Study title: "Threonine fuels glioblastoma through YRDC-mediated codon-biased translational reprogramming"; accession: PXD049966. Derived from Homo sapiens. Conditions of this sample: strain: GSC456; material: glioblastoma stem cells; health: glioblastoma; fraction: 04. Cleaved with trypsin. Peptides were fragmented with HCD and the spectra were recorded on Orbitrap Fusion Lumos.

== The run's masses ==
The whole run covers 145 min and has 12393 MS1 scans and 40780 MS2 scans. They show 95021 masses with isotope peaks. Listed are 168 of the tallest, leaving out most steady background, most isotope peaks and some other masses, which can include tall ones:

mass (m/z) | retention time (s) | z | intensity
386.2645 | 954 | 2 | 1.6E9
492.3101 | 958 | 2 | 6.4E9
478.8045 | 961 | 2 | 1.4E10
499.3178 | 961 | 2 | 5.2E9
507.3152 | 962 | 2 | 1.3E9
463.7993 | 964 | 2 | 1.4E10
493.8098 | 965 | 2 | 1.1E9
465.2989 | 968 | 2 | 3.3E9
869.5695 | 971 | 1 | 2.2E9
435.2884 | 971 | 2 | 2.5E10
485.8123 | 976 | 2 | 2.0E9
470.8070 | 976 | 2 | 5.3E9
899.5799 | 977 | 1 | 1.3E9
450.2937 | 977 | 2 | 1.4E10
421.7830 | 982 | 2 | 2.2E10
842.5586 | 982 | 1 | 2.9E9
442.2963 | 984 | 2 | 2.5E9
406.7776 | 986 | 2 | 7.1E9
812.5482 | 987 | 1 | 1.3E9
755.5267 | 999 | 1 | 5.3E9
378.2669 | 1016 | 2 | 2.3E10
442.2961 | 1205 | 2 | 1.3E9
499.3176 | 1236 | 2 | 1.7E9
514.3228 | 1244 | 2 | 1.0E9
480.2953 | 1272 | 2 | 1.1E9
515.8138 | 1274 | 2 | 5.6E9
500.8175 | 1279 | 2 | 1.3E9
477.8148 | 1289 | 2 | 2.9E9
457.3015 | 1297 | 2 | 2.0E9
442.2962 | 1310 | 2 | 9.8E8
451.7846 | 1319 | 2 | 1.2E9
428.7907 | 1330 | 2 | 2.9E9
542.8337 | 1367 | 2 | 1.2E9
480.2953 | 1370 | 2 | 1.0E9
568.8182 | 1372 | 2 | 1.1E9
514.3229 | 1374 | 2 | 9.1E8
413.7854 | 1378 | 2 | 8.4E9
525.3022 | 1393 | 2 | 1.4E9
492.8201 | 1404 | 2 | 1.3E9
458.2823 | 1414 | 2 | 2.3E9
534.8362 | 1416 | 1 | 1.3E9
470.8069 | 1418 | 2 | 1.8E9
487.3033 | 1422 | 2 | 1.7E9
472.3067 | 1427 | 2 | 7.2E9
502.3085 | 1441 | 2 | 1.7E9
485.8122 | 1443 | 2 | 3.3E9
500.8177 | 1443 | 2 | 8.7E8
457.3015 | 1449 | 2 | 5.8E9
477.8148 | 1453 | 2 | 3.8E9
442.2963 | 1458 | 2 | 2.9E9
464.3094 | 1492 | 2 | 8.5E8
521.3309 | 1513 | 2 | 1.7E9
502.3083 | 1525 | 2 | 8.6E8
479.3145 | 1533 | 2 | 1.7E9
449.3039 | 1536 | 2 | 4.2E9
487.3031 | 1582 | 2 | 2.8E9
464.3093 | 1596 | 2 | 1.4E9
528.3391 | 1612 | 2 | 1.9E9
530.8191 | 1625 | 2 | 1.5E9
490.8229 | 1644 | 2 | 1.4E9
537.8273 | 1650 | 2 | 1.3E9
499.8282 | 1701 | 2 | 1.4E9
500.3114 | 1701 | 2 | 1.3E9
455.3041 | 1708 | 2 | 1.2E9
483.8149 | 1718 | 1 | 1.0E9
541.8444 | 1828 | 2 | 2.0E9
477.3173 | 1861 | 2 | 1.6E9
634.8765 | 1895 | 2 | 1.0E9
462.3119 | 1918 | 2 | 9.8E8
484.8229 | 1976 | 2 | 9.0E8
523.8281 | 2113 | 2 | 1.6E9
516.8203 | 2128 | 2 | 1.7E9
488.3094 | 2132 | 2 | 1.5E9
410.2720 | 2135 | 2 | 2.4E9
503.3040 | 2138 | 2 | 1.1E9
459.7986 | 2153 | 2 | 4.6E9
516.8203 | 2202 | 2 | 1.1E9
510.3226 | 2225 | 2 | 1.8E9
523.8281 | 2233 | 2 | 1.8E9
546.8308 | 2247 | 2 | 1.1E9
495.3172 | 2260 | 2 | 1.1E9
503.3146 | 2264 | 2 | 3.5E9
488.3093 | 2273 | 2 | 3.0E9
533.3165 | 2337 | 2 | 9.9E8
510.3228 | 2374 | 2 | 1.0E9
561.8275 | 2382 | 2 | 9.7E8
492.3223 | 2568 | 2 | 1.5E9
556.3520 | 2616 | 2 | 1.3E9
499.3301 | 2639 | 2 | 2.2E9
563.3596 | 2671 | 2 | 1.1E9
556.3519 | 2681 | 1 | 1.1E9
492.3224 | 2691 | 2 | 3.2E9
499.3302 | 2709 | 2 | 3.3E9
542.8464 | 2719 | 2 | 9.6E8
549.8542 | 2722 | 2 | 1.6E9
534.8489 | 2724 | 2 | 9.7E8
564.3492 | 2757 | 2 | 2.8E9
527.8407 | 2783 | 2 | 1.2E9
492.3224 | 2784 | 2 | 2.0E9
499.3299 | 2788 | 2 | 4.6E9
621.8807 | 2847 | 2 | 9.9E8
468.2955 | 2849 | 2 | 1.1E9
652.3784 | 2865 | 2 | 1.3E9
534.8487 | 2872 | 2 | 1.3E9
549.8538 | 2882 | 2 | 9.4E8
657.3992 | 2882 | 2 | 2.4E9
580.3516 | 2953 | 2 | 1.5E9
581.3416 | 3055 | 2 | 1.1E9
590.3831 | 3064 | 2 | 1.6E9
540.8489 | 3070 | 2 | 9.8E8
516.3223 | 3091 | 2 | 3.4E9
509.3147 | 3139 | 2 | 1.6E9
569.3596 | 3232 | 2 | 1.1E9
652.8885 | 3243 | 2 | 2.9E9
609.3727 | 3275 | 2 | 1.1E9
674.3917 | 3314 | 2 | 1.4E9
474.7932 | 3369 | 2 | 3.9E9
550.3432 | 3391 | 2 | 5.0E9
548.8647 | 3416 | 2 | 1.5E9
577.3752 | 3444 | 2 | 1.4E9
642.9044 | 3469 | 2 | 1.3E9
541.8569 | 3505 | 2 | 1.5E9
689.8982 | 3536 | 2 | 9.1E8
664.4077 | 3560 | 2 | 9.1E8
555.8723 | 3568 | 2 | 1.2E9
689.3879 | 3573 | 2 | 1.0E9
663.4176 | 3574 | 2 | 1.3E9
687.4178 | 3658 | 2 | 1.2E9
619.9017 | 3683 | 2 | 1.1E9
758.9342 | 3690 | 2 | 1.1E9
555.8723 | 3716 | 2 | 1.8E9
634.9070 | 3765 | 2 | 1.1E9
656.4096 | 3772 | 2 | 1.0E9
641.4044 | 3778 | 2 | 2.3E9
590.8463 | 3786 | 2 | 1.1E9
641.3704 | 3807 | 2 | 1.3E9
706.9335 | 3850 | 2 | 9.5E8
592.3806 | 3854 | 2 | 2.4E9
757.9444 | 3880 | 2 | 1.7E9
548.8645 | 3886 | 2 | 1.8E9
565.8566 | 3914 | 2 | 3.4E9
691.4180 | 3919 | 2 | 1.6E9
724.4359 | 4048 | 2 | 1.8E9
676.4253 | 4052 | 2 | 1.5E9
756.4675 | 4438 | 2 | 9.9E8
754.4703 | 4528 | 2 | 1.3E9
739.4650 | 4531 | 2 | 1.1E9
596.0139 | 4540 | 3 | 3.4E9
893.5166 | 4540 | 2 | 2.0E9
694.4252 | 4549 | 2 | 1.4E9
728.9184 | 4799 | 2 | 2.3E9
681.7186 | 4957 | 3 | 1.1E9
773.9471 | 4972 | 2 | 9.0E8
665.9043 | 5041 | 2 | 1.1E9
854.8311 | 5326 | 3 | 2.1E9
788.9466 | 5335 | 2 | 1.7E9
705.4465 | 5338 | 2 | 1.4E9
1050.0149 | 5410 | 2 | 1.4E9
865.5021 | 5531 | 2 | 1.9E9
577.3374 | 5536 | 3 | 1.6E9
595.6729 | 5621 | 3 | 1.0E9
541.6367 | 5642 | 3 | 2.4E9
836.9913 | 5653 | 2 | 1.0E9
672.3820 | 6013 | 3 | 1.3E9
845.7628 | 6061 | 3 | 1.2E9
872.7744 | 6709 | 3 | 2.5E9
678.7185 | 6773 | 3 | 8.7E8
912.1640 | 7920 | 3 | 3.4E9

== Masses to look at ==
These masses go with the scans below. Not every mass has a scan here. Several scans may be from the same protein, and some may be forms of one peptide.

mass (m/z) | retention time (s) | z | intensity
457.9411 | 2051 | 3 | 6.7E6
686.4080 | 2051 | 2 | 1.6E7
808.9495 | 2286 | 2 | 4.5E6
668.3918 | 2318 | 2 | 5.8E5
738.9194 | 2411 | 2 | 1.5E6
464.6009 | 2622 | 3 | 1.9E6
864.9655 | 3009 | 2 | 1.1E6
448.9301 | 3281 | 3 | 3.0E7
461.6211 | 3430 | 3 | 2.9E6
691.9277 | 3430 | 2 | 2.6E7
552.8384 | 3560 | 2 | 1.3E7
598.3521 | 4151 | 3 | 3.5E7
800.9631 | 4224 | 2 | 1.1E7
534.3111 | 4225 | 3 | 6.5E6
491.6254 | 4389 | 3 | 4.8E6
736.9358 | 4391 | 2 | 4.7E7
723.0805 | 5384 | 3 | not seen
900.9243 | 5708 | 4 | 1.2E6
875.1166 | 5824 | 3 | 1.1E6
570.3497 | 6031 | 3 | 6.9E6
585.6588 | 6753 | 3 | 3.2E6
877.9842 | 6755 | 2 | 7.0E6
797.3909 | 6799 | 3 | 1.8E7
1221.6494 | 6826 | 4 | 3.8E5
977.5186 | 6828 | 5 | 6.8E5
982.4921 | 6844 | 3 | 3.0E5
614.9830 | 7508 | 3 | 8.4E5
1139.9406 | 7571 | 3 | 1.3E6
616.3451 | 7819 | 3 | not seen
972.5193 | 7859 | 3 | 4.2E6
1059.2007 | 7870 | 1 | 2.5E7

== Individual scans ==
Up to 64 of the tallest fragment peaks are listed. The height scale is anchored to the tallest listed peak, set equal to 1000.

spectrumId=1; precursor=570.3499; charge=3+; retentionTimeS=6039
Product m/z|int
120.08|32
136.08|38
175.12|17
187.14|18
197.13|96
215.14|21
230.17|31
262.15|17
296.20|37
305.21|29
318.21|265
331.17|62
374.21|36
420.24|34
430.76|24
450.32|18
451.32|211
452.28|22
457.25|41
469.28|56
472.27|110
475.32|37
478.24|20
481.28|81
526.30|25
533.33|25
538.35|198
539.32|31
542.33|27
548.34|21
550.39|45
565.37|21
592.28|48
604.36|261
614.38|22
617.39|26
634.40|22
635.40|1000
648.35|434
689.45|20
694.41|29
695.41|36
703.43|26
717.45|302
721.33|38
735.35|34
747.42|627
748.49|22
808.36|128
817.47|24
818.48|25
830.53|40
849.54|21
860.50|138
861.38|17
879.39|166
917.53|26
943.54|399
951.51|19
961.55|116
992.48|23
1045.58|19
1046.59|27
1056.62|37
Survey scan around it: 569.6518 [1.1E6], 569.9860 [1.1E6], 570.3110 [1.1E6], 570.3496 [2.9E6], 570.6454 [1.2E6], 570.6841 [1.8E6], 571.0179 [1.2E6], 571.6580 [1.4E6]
Best candidate: (+304.21)-DLDVITIPSK(+304.21)
Match confidence: 99%
Not ruled out: n/a
Peak assignments:
m/z 187.14: int. IT-CO
m/z 197.13: int. IT-H2O
m/z 215.14: int. IT
m/z 305.21: tag ion
m/z 318.21: y3++
m/z 420.24: b1
m/z 451.32: y1
m/z 533.33: b2
m/z 538.35: y2
m/z 617.39: y3-H2O
m/z 635.40: y3
m/z 648.35: b3
m/z 747.42: b4
m/z 748.49: y4
m/z 849.54: y5
m/z 860.50: b5
m/z 943.54: b6-H2O
m/z 961.55: b6
m/z 1056.62: b7-H2O

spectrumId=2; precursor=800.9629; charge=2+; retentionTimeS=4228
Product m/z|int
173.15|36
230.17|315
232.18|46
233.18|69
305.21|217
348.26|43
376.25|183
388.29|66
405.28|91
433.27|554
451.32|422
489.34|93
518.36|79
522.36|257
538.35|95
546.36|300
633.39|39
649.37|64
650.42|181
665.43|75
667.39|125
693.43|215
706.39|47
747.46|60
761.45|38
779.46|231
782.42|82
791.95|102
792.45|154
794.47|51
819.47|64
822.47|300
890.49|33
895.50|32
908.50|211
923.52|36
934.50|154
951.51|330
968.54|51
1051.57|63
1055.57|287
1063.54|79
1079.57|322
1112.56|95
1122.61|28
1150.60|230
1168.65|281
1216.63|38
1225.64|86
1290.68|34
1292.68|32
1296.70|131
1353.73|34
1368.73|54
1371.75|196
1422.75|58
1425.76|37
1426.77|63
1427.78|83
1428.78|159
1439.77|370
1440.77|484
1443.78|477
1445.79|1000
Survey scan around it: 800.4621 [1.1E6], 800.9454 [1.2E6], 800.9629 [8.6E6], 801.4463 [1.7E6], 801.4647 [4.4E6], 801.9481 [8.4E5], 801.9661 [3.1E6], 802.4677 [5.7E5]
Best candidate: (+304.21)-QLFEEQAK(+304.21)
Match confidence: 99%
Not ruled out: n/a
Peak assignments:
m/z 305.21: tag ion
m/z 405.28: a1
m/z 433.27: b1
m/z 451.32: y1
m/z 518.36: a2
m/z 522.36: y2
m/z 546.36: b2
m/z 633.39: y3-NH3
m/z 650.42: y3
m/z 665.43: a3
m/z 693.43: b3
m/z 761.45: y4-H2O
m/z 779.46: y4
m/z 791.95: precursor-H2O++
m/z 792.45: precursor-NH3++
m/z 794.47: a4
m/z 822.47: b4
m/z 890.49: y5-H2O
m/z 908.50: y5
m/z 923.52: a5
m/z 951.51: b5
m/z 1051.57: a6
m/z 1055.57: y6
m/z 1079.57: b6
m/z 1122.61: a7
m/z 1150.60: b7
m/z 1168.65: y7

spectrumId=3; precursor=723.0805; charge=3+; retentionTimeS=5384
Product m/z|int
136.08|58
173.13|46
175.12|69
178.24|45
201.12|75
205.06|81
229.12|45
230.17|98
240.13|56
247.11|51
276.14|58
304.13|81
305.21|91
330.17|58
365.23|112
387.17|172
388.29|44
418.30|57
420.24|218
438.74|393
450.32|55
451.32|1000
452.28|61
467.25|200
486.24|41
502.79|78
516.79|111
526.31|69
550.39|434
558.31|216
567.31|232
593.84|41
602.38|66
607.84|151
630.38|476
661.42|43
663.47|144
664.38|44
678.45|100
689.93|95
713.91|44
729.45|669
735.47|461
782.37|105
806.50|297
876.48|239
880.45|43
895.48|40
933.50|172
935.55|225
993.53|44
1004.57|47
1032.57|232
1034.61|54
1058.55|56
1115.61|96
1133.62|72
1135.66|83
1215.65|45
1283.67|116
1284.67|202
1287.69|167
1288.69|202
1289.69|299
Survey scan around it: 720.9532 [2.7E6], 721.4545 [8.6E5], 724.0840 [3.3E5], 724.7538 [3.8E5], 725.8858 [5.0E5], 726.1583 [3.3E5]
Best candidate: (+304.21)-DPIVM(+15.99)GVTVEAGQVK(+304.21)
Match confidence: 99%
Not ruled out: n/a
Peak assignments:
m/z 173.13: int. VT-CO
m/z 201.12: int. VT
m/z 205.06: int. M(+15.99)G
m/z 229.12: int. VE
m/z 247.11: int. VM(+15.99)
m/z 304.13: int. VM(+15.99)G
m/z 305.21: tag ion
m/z 330.17: int. TVE
m/z 420.24: b1
m/z 451.32: y1
m/z 550.39: y2
m/z 602.38: a3
m/z 630.38: b3
m/z 661.42: y3-NH3
m/z 678.45: y3
m/z 729.45: b4
m/z 735.47: y4
m/z 806.50: y5
m/z 876.48: b5
m/z 933.50: b6
m/z 935.55: y6
m/z 1004.57: a7
m/z 1032.57: b7
m/z 1034.61: y7
m/z 1115.61: b8-H2O
m/z 1133.62: b8
m/z 1135.66: y8

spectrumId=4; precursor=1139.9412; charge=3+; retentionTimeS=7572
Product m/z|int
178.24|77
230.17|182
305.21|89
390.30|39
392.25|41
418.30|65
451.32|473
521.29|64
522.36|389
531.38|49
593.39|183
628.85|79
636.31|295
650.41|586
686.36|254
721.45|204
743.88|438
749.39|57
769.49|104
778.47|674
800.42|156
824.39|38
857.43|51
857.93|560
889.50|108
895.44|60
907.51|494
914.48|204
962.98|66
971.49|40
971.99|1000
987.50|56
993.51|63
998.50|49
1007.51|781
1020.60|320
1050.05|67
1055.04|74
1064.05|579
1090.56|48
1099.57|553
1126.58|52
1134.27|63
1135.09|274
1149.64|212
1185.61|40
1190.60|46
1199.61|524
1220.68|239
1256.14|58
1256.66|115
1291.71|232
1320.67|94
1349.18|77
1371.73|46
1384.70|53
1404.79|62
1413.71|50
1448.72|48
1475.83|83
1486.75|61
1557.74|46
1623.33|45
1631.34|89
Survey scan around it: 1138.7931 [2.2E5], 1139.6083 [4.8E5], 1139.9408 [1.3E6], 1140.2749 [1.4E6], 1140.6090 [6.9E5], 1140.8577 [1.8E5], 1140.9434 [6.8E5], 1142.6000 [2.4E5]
Best candidate: (+304.21)-SEDSTK(+304.21)DDIDLDALAAEIEGAGAAK(+304.21)
Match confidence: 99%
Not ruled out: n/a
Peak assignments:
m/z 305.21: tag ion
m/z 392.25: b1
m/z 451.32: y1
m/z 521.29: b2
m/z 522.36: y2
m/z 593.39: y3
m/z 628.85: b6++
m/z 636.31: b3
m/z 650.41: y4
m/z 686.36: b7++
m/z 721.45: y5
m/z 743.88: b8++
m/z 778.47: y6
m/z 800.42: b9++
m/z 824.39: b5
m/z 857.93: b10++
m/z 889.50: y7-H2O
m/z 907.51: y7
m/z 914.48: b11++
m/z 962.98: b12-H2O++
m/z 971.99: b12++
m/z 998.50: b13-H2O++
m/z 1007.51: b13++
m/z 1020.60: y8
m/z 1055.04: b14-H2O++
m/z 1064.05: b14++
m/z 1090.56: b15-H2O++
m/z 1099.57: b15++
m/z 1126.58: b16-NH3++
m/z 1134.27: precursor-NH3+++
m/z 1135.09: b16++
m/z 1149.64: y9
m/z 1190.60: b17-H2O++
m/z 1199.61: b17++
m/z 1220.68: y10
m/z 1256.14: b18++
m/z 1256.66: b18++ M+1
m/z 1291.71: y11
m/z 1320.67: b19++
m/z 1349.18: b20++
m/z 1371.73: b7
m/z 1384.70: b21++
m/z 1404.79: y12
m/z 1448.72: b23++
m/z 1475.83: y13
m/z 1486.75: b8

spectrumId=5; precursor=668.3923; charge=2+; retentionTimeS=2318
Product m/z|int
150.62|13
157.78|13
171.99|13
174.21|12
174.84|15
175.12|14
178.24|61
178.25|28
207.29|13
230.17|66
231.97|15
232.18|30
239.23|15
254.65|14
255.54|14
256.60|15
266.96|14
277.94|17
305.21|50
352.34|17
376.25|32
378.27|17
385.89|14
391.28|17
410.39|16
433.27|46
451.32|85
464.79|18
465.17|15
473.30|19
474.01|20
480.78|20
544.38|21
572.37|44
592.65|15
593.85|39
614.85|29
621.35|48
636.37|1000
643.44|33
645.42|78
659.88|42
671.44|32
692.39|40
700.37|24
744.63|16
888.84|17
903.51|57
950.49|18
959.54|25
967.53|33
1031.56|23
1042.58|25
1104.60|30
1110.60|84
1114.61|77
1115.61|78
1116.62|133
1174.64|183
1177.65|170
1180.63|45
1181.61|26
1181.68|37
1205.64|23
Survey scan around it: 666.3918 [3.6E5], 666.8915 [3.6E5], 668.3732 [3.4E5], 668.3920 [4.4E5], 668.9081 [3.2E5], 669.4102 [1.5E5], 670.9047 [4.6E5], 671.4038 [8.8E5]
Best candidate: unidentified

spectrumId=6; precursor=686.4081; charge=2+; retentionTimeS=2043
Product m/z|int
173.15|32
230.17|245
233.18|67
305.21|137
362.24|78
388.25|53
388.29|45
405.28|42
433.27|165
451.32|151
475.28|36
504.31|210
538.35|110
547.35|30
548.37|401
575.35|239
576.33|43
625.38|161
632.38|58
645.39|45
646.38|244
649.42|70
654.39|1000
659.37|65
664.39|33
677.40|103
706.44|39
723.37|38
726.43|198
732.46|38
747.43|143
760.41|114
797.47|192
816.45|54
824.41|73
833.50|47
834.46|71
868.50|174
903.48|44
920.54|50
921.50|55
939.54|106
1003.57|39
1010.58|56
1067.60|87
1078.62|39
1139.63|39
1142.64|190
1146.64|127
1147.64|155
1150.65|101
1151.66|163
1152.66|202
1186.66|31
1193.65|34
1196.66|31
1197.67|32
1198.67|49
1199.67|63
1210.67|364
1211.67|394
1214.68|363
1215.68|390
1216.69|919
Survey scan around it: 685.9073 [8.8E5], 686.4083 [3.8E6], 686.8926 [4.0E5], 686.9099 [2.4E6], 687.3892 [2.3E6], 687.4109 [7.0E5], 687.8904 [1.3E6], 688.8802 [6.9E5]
Best candidate: (+304.21)-GAAAATSSK(+304.21)
Match confidence: 99%
Not ruled out: n/a
Peak assignments:
m/z 305.21: tag ion
m/z 362.24: b1
m/z 405.28: a2
m/z 433.27: b2
m/z 451.32: y1
m/z 504.31: b3
m/z 538.35: y2
m/z 547.35: a4
m/z 575.35: b4
m/z 625.38: y3
m/z 646.38: b5
m/z 677.40: precursor-H2O++
m/z 726.43: y4
m/z 747.43: b6
m/z 797.47: y5
m/z 816.45: b7-H2O
m/z 834.46: b7
m/z 868.50: y6
m/z 903.48: b8-H2O
m/z 921.50: b8
m/z 939.54: y7
m/z 1010.58: y8

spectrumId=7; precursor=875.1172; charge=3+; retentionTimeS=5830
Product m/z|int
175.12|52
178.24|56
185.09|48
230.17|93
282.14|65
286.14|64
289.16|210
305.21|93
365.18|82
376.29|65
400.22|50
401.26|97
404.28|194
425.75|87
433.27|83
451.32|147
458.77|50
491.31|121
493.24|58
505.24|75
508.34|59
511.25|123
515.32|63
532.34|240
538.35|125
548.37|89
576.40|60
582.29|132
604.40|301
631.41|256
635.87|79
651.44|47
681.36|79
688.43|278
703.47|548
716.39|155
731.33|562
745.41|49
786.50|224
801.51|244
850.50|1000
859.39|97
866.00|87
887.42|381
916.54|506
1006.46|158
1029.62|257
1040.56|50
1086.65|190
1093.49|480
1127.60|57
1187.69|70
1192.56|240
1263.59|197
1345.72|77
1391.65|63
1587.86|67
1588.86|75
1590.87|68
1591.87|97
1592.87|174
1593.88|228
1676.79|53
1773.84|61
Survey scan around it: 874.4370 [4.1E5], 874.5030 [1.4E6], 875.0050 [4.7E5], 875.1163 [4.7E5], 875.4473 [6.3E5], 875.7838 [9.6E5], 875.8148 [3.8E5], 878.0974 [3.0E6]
Best candidate: (+304.21)-VSLVM(+15.99)PPSTQAVSFQPETDNR
Match confidence: 99%
Not ruled out: n/a
Peak assignments:
m/z 175.12: y1
m/z 185.09: int. PS
m/z 282.14: int. PPS
m/z 286.14: int. PST
m/z 289.16: y2
m/z 305.21: tag ion
m/z 376.29: a1
m/z 400.22: int. TQAV
m/z 404.28: b1
m/z 491.31: b2
m/z 505.24: y4
m/z 511.25: int. PPSTQ
m/z 576.40: a3
m/z 582.29: int. PPSTQA
m/z 604.40: b3
m/z 703.47: b4
m/z 731.33: y6
m/z 786.50: b5-CH4SO
m/z 850.50: b5
m/z 859.39: y7
m/z 887.42: y16++
m/z 1006.46: y8
m/z 1093.49: y9
m/z 1192.56: y10
m/z 1263.59: y11
m/z 1391.65: y12
m/z 1676.79: y15
m/z 1773.84: y16

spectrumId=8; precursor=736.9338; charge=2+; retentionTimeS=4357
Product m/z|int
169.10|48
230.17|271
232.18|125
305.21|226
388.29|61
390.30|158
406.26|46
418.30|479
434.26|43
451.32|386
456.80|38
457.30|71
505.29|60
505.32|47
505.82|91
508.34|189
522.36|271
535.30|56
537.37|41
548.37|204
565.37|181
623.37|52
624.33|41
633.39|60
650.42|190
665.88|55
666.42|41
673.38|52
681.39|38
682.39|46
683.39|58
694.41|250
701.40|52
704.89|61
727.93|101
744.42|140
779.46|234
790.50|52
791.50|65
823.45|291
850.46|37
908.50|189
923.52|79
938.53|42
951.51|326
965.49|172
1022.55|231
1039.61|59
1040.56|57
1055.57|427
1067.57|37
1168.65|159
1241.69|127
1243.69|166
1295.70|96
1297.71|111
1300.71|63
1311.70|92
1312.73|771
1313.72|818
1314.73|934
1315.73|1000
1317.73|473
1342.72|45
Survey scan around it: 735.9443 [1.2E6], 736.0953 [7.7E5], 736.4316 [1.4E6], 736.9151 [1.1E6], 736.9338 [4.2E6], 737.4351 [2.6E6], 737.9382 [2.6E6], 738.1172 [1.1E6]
Compared with scan 2, the neutral mass is about 128.06 Da lighter. Shared peaks include that scan's y1, y2, y3, y4, y5 and y6. Moved by the same mass: that scan's b2 to 418.30 (b1 here), b3 to 565.37 (b2 here), b4 to 694.41 (b3 here), b5 to 823.45 (b4 here), b6 to 951.51 (b5 here).
Best candidate: (+304.21)-LFEEQAK(+304.21)
Match confidence: 99%
Not ruled out: n/a
Peak assignments:
m/z 305.21: tag ion
m/z 390.30: a1
m/z 418.30: b1
m/z 451.32: y1
m/z 522.36: y2
m/z 537.37: a2
m/z 565.37: b2
m/z 633.39: y3-NH3
m/z 650.42: y3
m/z 666.42: a3
m/z 694.41: b3
m/z 727.93: precursor-H2O++
m/z 779.46: y4
m/z 823.45: b4
m/z 908.50: y5
m/z 923.52: a5
m/z 951.51: b5
m/z 1022.55: b6
m/z 1055.57: y6

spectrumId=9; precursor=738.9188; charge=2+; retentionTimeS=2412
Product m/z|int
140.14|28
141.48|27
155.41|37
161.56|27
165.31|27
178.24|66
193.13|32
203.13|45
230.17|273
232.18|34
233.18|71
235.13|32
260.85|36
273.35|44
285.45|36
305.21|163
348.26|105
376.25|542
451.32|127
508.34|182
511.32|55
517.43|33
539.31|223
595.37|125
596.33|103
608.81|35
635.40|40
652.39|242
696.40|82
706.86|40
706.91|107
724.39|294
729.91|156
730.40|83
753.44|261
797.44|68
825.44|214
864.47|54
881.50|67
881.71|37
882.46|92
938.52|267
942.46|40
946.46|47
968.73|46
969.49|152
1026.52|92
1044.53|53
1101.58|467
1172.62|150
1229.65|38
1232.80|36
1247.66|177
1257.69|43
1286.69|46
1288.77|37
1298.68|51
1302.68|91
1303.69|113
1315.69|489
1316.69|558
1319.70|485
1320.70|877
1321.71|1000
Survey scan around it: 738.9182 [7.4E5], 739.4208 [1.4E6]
Best candidate: (+304.21)-AYGQTGSGK(+304.21)
Match confidence: 99%
Not ruled out: n/a
Peak assignments:
m/z 305.21: tag ion
m/z 348.26: a1
m/z 376.25: b1
m/z 451.32: y1
m/z 508.34: y2
m/z 511.32: a2
m/z 539.31: b2
m/z 595.37: y3
m/z 596.33: b3
m/z 652.39: y4
m/z 696.40: a4
m/z 724.39: b4
m/z 729.91: precursor-H2O++
m/z 730.40: precursor-NH3++
m/z 753.44: y5
m/z 797.44: a5
m/z 825.44: b5
m/z 881.50: y6
m/z 882.46: b6
m/z 938.52: y7
m/z 969.49: b7
m/z 1026.52: b8
m/z 1101.58: y8

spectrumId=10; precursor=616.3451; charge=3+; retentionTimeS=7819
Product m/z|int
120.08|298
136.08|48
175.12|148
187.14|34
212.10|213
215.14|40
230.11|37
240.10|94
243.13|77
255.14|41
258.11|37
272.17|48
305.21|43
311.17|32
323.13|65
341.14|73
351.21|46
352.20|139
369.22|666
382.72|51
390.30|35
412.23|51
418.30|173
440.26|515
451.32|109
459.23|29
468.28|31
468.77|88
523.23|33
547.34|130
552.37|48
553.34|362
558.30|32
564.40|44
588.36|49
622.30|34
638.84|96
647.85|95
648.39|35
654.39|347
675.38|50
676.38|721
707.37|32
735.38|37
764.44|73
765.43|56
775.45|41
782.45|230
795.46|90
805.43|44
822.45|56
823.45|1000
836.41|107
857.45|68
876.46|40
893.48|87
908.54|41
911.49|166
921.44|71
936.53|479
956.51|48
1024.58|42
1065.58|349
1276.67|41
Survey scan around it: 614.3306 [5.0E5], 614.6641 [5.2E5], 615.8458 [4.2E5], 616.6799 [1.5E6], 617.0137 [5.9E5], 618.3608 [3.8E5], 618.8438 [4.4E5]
Best candidate: (+304.21)-IEEFLEQTLAPPR
Match confidence: 99%
Not ruled out: n/a
Peak assignments:
m/z 120.08: immonium F
m/z 175.12: y1
m/z 187.14: int. TL-CO
m/z 212.10: int. QT-H2O
m/z 215.14: int. TL
m/z 230.11: int. QT
m/z 240.10: int. EQ-H2O
m/z 243.13: int. LE
m/z 255.14: y2-NH3
m/z 258.11: int. EQ
m/z 272.17: y2
m/z 305.21: tag ion
m/z 351.21: y3-H2O
m/z 352.20: y3-NH3
m/z 369.22: y3
m/z 382.72: y7-H2O++
m/z 390.30: a1
m/z 418.30: b1
m/z 440.26: y4
m/z 547.34: b2
m/z 553.34: y5
m/z 648.39: a3
m/z 654.39: y6
m/z 676.38: b3
m/z 764.44: y7-H2O
m/z 765.43: y7-NH3
m/z 782.45: y7
m/z 795.46: a4
m/z 805.43: b4-H2O
m/z 823.45: b4
m/z 893.48: y8-H2O
m/z 908.54: a5
m/z 911.49: y8
m/z 936.53: b5
m/z 1024.58: y9
m/z 1065.58: b6
m/z 1276.67: b8-H2O

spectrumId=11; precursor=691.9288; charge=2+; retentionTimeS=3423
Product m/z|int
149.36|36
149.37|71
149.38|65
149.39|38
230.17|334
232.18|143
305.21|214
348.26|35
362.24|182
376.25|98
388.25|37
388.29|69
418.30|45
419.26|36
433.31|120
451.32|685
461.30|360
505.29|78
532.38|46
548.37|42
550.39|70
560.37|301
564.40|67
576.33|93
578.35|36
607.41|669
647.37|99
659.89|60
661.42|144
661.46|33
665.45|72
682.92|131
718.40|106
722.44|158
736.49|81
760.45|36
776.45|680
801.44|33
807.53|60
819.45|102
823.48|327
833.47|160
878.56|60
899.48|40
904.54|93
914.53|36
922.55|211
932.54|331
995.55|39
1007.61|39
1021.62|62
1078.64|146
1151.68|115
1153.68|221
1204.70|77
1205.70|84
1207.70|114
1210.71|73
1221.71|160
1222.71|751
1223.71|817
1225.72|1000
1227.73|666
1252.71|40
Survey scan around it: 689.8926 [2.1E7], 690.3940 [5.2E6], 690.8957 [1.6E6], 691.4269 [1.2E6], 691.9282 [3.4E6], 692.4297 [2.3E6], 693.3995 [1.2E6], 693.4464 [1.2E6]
Best candidate: (+304.21)-AEAAATLK(+304.21)
Match confidence: 99%
Not ruled out: n/a
Peak assignments:
m/z 305.21: tag ion
m/z 348.26: a1
m/z 376.25: b1
m/z 433.31: y1-H2O
m/z 451.32: y1
m/z 505.29: b2
m/z 564.40: y2
m/z 576.33: b3
m/z 647.37: b4
m/z 665.45: y3
m/z 682.92: precursor-H2O++
m/z 718.40: b5
m/z 736.49: y4
m/z 801.44: b6-H2O
m/z 807.53: y5
m/z 819.45: b6
m/z 878.56: y6
m/z 904.54: a7
m/z 914.53: b7-H2O
m/z 932.54: b7
m/z 1007.61: y7

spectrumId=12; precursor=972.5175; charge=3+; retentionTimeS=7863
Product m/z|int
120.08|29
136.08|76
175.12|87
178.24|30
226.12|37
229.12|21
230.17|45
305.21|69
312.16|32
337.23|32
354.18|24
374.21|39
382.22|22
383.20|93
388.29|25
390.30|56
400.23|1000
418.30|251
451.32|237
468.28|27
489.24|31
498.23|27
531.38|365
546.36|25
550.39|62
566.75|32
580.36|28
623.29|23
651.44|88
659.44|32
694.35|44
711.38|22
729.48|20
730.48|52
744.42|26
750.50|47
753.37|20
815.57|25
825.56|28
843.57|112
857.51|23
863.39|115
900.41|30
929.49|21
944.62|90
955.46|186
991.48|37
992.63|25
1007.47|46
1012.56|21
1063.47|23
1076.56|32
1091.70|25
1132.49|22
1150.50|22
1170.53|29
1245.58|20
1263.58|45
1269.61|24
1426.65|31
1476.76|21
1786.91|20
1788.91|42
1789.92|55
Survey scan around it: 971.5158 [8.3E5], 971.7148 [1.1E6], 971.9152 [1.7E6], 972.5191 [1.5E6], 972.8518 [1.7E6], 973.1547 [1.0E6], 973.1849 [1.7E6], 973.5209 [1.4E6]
Best candidate: (+304.21)-FADDM(+15.99)YSLYGGNAVVELVTVK(+304.21)
Match confidence: 99%
Not ruled out: n/a
Peak assignments:
m/z 120.08: immonium F
m/z 136.08: immonium Y
m/z 305.21: tag ion
m/z 451.32: y1
m/z 546.36: y7++
m/z 550.39: y2
m/z 651.44: y3
m/z 750.50: y4
m/z 753.37: b4
m/z 900.41: b5
m/z 992.63: y6
m/z 1063.47: b6
m/z 1091.70: y7
m/z 1132.49: b7-H2O
m/z 1150.50: b7
m/z 1245.58: b8-H2O
m/z 1263.58: b8
m/z 1426.65: b9

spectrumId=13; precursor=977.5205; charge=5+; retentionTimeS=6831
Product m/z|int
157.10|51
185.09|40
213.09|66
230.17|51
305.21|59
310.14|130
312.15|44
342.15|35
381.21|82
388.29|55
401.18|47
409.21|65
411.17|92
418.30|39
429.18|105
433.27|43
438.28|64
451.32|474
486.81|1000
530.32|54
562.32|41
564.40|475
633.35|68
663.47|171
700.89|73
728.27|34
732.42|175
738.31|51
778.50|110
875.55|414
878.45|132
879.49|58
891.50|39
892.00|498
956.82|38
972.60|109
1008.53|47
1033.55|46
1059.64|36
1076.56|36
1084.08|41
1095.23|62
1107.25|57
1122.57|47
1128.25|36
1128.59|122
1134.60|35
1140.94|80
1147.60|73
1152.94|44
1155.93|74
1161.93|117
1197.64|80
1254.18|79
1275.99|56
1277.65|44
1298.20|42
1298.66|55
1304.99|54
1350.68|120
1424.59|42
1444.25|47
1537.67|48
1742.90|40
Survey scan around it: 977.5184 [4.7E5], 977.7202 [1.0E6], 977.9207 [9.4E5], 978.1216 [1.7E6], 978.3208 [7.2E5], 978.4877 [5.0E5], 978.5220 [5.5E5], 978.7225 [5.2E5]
Best candidate: (+304.21)-QEAVFENLDK(+304.21)PGETQVISYEM(+15.99)LHVTPPM(+15.99)SPPDVLK(+304.21)
Match confidence: 99%
Not ruled out: n/a
Peak assignments:
m/z 157.10: int. SP-CO
m/z 185.09: int. SP
m/z 213.09: int. PD
m/z 305.21: tag ion
m/z 310.14: int. PPD
m/z 312.15: int. PDV
m/z 342.15: int. PPM(+15.99)
m/z 409.21: int. PPDV
m/z 429.18: int. PPM(+15.99)S
m/z 433.27: b1
m/z 438.28: y5++
m/z 451.32: y1
m/z 486.81: y6++
m/z 530.32: y7++
m/z 562.32: b2
m/z 564.40: y2
m/z 633.35: b3
m/z 663.47: y3
m/z 700.89: y10++
m/z 732.42: b4
m/z 778.50: y4
m/z 875.55: y5
m/z 879.49: b5
m/z 892.00: b10++
m/z 972.60: y6
m/z 1008.53: b6
m/z 1033.55: b13++
m/z 1059.64: y7
m/z 1084.08: b14++
m/z 1095.23: b23+++
m/z 1122.57: b7
m/z 1128.25: b24+++
m/z 1128.59: b24+++ M+1
m/z 1161.93: b25+++
m/z 1197.64: b16++
m/z 1254.18: b17++
m/z 1350.68: b9

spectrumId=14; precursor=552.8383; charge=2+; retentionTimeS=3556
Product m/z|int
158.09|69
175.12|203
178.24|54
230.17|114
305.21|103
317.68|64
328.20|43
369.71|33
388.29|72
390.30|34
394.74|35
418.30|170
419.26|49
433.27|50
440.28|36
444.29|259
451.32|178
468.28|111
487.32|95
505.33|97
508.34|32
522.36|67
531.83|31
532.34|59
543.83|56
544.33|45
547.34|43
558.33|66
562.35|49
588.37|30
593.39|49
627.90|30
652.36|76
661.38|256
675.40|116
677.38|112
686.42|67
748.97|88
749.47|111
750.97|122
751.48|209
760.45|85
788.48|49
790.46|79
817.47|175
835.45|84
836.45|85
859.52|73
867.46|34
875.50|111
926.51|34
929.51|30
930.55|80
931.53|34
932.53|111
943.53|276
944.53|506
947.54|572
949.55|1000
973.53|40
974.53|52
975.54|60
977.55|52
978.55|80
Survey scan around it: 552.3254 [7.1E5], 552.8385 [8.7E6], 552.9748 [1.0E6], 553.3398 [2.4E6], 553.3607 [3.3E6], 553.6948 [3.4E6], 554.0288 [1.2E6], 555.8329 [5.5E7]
Best candidate: (+304.21)-NLEVGIR
Match confidence: 98%
Not ruled out: n/a
Peak assignments:
m/z 158.09: y1-NH3
m/z 175.12: y1
m/z 305.21: tag ion
m/z 328.20: y3-NH3
m/z 419.26: b1
m/z 444.29: y4
m/z 532.34: b2
m/z 543.83: precursor-H2O++
m/z 544.33: precursor-NH3++
m/z 661.38: b3
m/z 686.42: y6
m/z 760.45: b4
m/z 817.47: b5
m/z 930.55: b6

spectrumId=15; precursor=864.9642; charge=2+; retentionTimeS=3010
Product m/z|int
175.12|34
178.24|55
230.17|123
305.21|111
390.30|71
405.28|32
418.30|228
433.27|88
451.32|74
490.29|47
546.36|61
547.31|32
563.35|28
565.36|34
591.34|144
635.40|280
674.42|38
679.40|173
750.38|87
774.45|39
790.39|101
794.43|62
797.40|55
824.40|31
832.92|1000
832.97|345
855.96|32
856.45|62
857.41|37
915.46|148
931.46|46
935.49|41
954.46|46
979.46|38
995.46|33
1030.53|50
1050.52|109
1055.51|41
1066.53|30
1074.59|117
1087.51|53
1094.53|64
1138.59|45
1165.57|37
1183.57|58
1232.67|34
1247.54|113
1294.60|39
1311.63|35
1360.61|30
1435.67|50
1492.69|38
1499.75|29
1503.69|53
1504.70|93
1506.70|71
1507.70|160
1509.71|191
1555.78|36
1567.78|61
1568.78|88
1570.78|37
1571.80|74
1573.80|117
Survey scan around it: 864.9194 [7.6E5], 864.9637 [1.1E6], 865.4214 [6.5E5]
Best candidate: (+304.21)-QGTPM(+15.99)C(+57.02)VPSK(+304.21)
Match confidence: 95%
Not ruled out: n/a
Peak assignments:
m/z 305.21: tag ion
m/z 405.28: a1
m/z 433.27: b1
m/z 451.32: y1
m/z 490.29: b2
m/z 563.35: a3
m/z 591.34: b3
m/z 635.40: y3
m/z 832.97: precursor-CH4SO++
m/z 855.96: precursor-H2O++
m/z 856.45: precursor-NH3++
m/z 931.46: b6-CH4SO
m/z 995.46: b6
m/z 1030.53: b7-CH4SO
m/z 1066.53: a7
m/z 1074.59: y7-CH4SO
m/z 1094.53: b7
m/z 1138.59: y7
m/z 1232.67: y9-CH4SO

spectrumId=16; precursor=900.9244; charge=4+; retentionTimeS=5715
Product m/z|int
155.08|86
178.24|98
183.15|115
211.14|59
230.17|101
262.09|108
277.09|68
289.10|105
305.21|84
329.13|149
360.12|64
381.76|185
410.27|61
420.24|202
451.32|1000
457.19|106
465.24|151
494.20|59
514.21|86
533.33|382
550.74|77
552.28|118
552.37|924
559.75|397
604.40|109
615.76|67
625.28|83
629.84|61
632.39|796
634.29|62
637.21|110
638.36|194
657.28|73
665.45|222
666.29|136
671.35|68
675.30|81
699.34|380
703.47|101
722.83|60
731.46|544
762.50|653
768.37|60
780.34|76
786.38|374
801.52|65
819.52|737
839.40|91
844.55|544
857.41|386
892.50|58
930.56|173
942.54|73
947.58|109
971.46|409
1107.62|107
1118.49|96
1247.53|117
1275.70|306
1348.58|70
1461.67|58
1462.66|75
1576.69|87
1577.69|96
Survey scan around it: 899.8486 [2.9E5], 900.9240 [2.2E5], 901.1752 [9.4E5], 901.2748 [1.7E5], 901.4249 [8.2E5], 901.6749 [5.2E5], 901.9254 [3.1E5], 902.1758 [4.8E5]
Best candidate: (+304.21)-C(+57.02)SFSANM(+15.99)ETLDLSQM(+15.99)NC(+57.02)PAC(+57.02)QGPLTK(+304.21)
Match confidence: 99%
Not ruled out: n/a
Peak assignments:
m/z 155.08: int. GP
m/z 183.15: int. PL-CO
m/z 211.14: int. PL
m/z 262.09: int. NM(+15.99)
m/z 277.09: int. M(+15.99)E
m/z 289.10: int. C(+57.02)Q
m/z 305.21: tag ion
m/z 329.13: int. C(+57.02)PA
m/z 381.76: y4++
m/z 410.27: y5++
m/z 451.32: y1
m/z 457.19: int. PAC(+57.02)Q
m/z 465.24: b1
m/z 514.21: int. PAC(+57.02)QG
m/z 552.28: b2
m/z 552.37: y2
m/z 629.84: y9-NH3++
m/z 638.36: y9++
m/z 665.45: y3
m/z 671.35: a3
m/z 699.34: b3
m/z 762.50: y4
m/z 768.37: b4-H2O
m/z 786.38: b4
m/z 801.52: y5-H2O
m/z 819.52: y5
m/z 839.40: b5-H2O
m/z 857.41: b5
m/z 930.56: y6-NH3
m/z 947.58: y6
m/z 971.46: b6
m/z 1107.62: y7
m/z 1118.49: b7
m/z 1247.53: b8
m/z 1275.70: y9
m/z 1348.58: b9
m/z 1461.67: b10
m/z 1462.66: b10 M+1
m/z 1576.69: b11
m/z 1577.69: b11 M+1

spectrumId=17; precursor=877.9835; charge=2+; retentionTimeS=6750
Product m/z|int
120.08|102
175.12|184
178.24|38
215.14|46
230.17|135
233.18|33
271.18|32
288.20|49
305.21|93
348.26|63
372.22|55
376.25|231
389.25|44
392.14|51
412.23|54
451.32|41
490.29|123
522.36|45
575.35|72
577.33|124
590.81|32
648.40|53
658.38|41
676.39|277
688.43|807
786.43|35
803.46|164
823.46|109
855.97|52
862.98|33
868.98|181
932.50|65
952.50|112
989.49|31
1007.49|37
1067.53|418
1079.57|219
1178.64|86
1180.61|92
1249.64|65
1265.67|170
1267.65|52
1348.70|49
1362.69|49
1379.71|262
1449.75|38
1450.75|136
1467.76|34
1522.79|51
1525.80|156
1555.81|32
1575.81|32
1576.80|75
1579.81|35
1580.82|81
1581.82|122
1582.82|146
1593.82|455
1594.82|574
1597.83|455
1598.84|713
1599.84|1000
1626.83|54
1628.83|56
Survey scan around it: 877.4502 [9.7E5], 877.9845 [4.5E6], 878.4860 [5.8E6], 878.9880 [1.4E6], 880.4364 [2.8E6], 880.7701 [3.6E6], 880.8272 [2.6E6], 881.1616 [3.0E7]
Best candidate: (+304.21)-ANSVFEDLSVTLR
Match confidence: 99%
Not ruled out: n/a
Peak assignments:
m/z 120.08: immonium F
m/z 175.12: y1
m/z 215.14: int. TL
m/z 271.18: y2-NH3
m/z 288.20: y2
m/z 305.21: tag ion
m/z 348.26: a1
m/z 372.22: y3-NH3
m/z 376.25: b1
m/z 389.25: y3
m/z 392.14: int. FED
m/z 490.29: b2
m/z 575.35: y5
m/z 577.33: b3
m/z 648.40: a4
m/z 658.38: b4-H2O
m/z 676.39: b4
m/z 688.43: y6
m/z 786.43: y7-NH3
m/z 803.46: y7
m/z 823.46: b5
m/z 868.98: precursor-H2O++
m/z 932.50: y8
m/z 952.50: b6
m/z 1067.53: b7
m/z 1079.57: y9
m/z 1178.64: y10
m/z 1180.61: b8
m/z 1249.64: b9-H2O
m/z 1265.67: y11
m/z 1267.65: b9
m/z 1348.70: b10-H2O
m/z 1362.69: y12-NH3
m/z 1379.71: y12
m/z 1449.75: b11-H2O
m/z 1467.76: b11

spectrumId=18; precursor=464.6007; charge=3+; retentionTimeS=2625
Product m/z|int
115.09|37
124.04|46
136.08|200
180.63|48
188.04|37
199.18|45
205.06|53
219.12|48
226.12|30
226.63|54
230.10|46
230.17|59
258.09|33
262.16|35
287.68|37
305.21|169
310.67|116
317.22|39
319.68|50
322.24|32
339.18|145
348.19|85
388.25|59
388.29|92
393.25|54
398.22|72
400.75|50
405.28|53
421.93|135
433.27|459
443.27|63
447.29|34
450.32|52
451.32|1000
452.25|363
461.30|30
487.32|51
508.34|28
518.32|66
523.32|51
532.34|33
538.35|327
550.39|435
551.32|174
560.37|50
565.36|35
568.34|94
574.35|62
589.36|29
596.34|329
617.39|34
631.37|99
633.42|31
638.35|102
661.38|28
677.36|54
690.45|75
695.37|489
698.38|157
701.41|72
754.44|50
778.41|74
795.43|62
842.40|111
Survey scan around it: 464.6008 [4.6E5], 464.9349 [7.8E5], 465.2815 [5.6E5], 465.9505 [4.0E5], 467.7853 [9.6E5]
Best candidate: (+304.21)-M(+15.99)VSGM(+15.99)VK(+304.21)
Match confidence: 99%
Not ruled out: n/a
Peak assignments:
m/z 305.21: tag ion
m/z 443.27: precursor-CH4SO+++
m/z 451.32: y1
m/z 452.25: b1
m/z 487.32: b2-CH4SO
m/z 523.32: a2
m/z 550.39: y2
m/z 551.32: b2
m/z 574.35: b3-CH4SO
m/z 631.37: b4-CH4SO
m/z 633.42: y3-CH4SO
m/z 638.35: b3
m/z 677.36: b4-H2O
m/z 690.45: y4-CH4SO
m/z 695.37: b4
m/z 754.44: y4
m/z 778.41: b5-CH4SO
m/z 842.40: b5

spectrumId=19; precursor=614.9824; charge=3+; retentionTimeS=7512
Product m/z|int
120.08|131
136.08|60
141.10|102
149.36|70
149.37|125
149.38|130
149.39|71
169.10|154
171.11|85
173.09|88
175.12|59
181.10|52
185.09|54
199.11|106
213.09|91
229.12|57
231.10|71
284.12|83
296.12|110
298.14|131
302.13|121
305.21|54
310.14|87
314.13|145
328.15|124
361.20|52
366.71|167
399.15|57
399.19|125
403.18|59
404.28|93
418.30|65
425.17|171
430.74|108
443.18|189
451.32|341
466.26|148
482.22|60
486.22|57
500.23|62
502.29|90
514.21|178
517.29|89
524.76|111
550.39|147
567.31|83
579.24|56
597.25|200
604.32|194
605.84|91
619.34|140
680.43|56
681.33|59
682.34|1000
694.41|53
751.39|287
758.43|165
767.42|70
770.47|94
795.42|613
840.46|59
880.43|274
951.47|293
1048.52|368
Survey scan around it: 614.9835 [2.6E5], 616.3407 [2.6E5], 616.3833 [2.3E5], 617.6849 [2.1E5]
Best candidate: (+304.21)-DFDIPAEFSGVWR
Match confidence: 99%
Not ruled out: n/a
Peak assignments:
m/z 120.08: immonium F
m/z 141.10: int. PA-CO
m/z 169.10: int. PA
m/z 175.12: y1
m/z 229.12: int. DI
m/z 298.14: int. PAE
m/z 305.21: tag ion
m/z 361.20: y2
m/z 517.29: y4
m/z 524.76: y9++
m/z 567.31: b2
m/z 604.32: y5
m/z 682.34: b3
m/z 751.39: y6
m/z 767.42: a4
m/z 795.42: b4
m/z 880.43: y7
m/z 951.47: y8
m/z 1048.52: y9

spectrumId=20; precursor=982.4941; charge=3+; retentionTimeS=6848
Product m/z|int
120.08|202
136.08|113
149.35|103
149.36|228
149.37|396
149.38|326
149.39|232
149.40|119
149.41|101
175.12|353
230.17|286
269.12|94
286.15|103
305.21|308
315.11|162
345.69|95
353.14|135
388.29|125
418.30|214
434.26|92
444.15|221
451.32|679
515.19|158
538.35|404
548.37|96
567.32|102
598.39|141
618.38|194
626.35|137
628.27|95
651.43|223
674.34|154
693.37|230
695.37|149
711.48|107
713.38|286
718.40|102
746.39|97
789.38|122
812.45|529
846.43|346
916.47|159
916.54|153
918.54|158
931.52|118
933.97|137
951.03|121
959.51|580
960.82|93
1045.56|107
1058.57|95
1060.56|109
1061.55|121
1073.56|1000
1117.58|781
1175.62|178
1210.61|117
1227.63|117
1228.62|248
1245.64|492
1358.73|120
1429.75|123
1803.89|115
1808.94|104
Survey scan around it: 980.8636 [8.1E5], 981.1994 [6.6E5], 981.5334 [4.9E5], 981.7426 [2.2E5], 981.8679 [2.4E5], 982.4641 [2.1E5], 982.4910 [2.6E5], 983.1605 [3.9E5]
Best candidate: (+304.21)-SAYSVFNPGC(+57.02)EAIQGTLTAEQLER
Match confidence: 99%
Not ruled out: n/a
Peak assignments:
m/z 120.08: immonium F
m/z 136.08: immonium Y
m/z 175.12: y1
m/z 269.12: int. NPG
m/z 286.15: y2-H2O
m/z 305.21: tag ion
m/z 315.11: int. PGC(+57.02)
m/z 444.15: int. PGC(+57.02)E
m/z 515.19: int. PGC(+57.02)EA
m/z 626.35: b3
m/z 628.27: int. PGC(+57.02)EAI
m/z 674.34: y5
m/z 695.37: b4-H2O
m/z 713.38: b4
m/z 812.45: b5
m/z 846.43: y7
m/z 931.52: a6
m/z 959.51: b6
m/z 1045.56: a7
m/z 1060.56: y9
m/z 1073.56: b7
m/z 1117.58: y10
m/z 1210.61: b9-NH3
m/z 1227.63: b9
m/z 1228.62: y11-NH3
m/z 1245.64: y11
m/z 1358.73: y12
m/z 1429.75: y13

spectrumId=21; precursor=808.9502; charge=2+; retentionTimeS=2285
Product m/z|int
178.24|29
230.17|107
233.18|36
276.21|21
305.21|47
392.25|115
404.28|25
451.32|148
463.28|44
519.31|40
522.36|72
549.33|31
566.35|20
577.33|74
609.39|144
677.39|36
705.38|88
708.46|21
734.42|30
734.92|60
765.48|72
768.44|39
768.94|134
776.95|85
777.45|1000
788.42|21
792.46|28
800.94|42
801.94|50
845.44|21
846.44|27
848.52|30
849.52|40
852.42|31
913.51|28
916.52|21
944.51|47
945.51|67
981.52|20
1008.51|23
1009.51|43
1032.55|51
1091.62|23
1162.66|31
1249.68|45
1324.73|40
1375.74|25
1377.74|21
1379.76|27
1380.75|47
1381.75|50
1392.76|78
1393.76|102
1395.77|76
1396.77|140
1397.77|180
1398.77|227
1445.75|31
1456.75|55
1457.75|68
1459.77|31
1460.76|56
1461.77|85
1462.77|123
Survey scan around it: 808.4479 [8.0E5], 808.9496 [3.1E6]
Best candidate: (+304.21)-SANQM(+15.99)GVSAK(+304.21)
Match confidence: 99%
Not ruled out: n/a
Peak assignments:
m/z 305.21: tag ion
m/z 392.25: b1
m/z 451.32: y1
m/z 463.28: b2
m/z 522.36: y2
m/z 549.33: a3
m/z 577.33: b3
m/z 609.39: y3
m/z 677.39: a4
m/z 705.38: b4
m/z 708.46: y4
m/z 765.48: y5
m/z 776.95: precursor-CH4SO++
m/z 788.42: b5-CH4SO
m/z 845.44: b6-CH4SO
m/z 848.52: y6-CH4SO
m/z 852.42: b5
m/z 944.51: b7-CH4SO
m/z 1008.51: b7

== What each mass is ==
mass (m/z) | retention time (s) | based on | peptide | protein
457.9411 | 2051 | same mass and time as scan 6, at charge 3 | (+304.21)-GAAAATSSK(+304.21) | C19orf53
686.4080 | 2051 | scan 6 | (+304.21)-GAAAATSSK(+304.21) | C19orf53
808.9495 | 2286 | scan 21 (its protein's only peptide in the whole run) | (+304.21)-SANQM(+15.99)GVSAK(+304.21) | MED27 (rests on one peptide)
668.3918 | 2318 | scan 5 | unassigned | -
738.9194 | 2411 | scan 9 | (+304.21)-AYGQTGSGK(+304.21) | KIF2A (or a close relative)
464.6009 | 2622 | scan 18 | (+304.21)-M(+15.99)VSGM(+15.99)VK(+304.21) | KARS1
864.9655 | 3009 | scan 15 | (+304.21)-QGTPM(+15.99)C(+57.02)VPSK(+304.21) | EIF5B
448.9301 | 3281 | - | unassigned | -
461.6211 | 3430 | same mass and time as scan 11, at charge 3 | (+304.21)-AEAAATLK(+304.21) | SAYSD1
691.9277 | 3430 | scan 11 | (+304.21)-AEAAATLK(+304.21) | SAYSD1
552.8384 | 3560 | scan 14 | (+304.21)-NLEVGIR | C19orf53
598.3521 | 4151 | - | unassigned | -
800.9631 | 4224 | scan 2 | (+304.21)-QLFEEQAK(+304.21) | KARS1
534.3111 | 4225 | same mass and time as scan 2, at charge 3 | (+304.21)-QLFEEQAK(+304.21) | KARS1
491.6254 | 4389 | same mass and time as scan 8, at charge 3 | (+304.21)-LFEEQAK(+304.21) | KARS1
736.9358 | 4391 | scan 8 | (+304.21)-LFEEQAK(+304.21) | KARS1
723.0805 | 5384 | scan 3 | (+304.21)-DPIVM(+15.99)GVTVEAGQVK(+304.21) | EIF5B
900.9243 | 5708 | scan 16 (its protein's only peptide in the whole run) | (+304.21)-C(+57.02)SFSANM(+15.99)ETLDLSQM(+15.99)NC(+57.02)PAC(+57.02)QGPLTK(+304.21) | PARS2 (rests on one peptide)
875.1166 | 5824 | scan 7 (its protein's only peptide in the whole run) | (+304.21)-VSLVM(+15.99)PPSTQAVSFQPETDNR | CDAN1 (rests on one peptide)
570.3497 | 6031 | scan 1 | (+304.21)-DLDVITIPSK(+304.21) | KIF2A
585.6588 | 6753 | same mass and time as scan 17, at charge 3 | (+304.21)-ANSVFEDLSVTLR | ATP6AP2
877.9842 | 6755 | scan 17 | (+304.21)-ANSVFEDLSVTLR | ATP6AP2
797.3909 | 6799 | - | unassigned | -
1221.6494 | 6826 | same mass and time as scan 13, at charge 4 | (+304.21)-QEAVFENLDK(+304.21)PGETQVISYEM(+15.99)LHVTPPM(+15.99)SPPDVLK(+304.21) | SQOR
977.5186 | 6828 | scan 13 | (+304.21)-QEAVFENLDK(+304.21)PGETQVISYEM(+15.99)LHVTPPM(+15.99)SPPDVLK(+304.21) | SQOR
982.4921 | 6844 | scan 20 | (+304.21)-SAYSVFNPGC(+57.02)EAIQGTLTAEQLER | SAYSD1
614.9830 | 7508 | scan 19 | (+304.21)-DFDIPAEFSGVWR | CLIC2
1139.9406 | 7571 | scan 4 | (+304.21)-SEDSTK(+304.21)DDIDLDALAAEIEGAGAAK(+304.21) | EIF5B
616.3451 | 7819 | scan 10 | (+304.21)-IEEFLEQTLAPPR | CLIC2
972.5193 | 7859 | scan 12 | (+304.21)-FADDM(+15.99)YSLYGGNAVVELVTVK(+304.21) | ATP6AP2
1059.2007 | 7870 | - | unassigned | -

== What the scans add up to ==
- Scans 1 and 9: 2 peptides of Kinesin-like protein KIF2A (KIF2A, O00139). These scans cover residues 242-251 and 311-319 of its 706 residues. 1 of the peptides could also come from a close relative.
- Scans 2, 8 and 18: 3 peptides of Lysine--tRNA ligase (KARS1, Q15046). These scans cover residues 357-363 and 510-517 of its 597 residues.
- Scans 3, 4 and 15: 3 peptides of Eukaryotic translation initiation factor 5B (EIF5B, O60841). These scans cover residues 9-33 and 1106-1130 of its 1220 residues.
- Scans 6 and 14: 2 peptides of Leydig cell tumor 10 kDa protein homolog (C19orf53, Q9UNZ5). These scans cover residues 52-58 and 88-96 of its 99 residues.
- Scans 10 and 19: 2 peptides of Chloride intracellular channel protein 2 (CLIC2, O15247). These scans cover residues 86-98 and 202-214 of its 247 residues.
- Scans 11 and 20: 2 peptides of SAYSvFN domain-containing protein 1 (SAYSD1, Q9NPB0). These scans cover residues 35-42 and 150-173 of its 183 residues.
- Scans 12 and 17: 2 peptides of Renin receptor (ATP6AP2, O75787). These scans cover residues 140-152 and 247-267 of its 350 residues.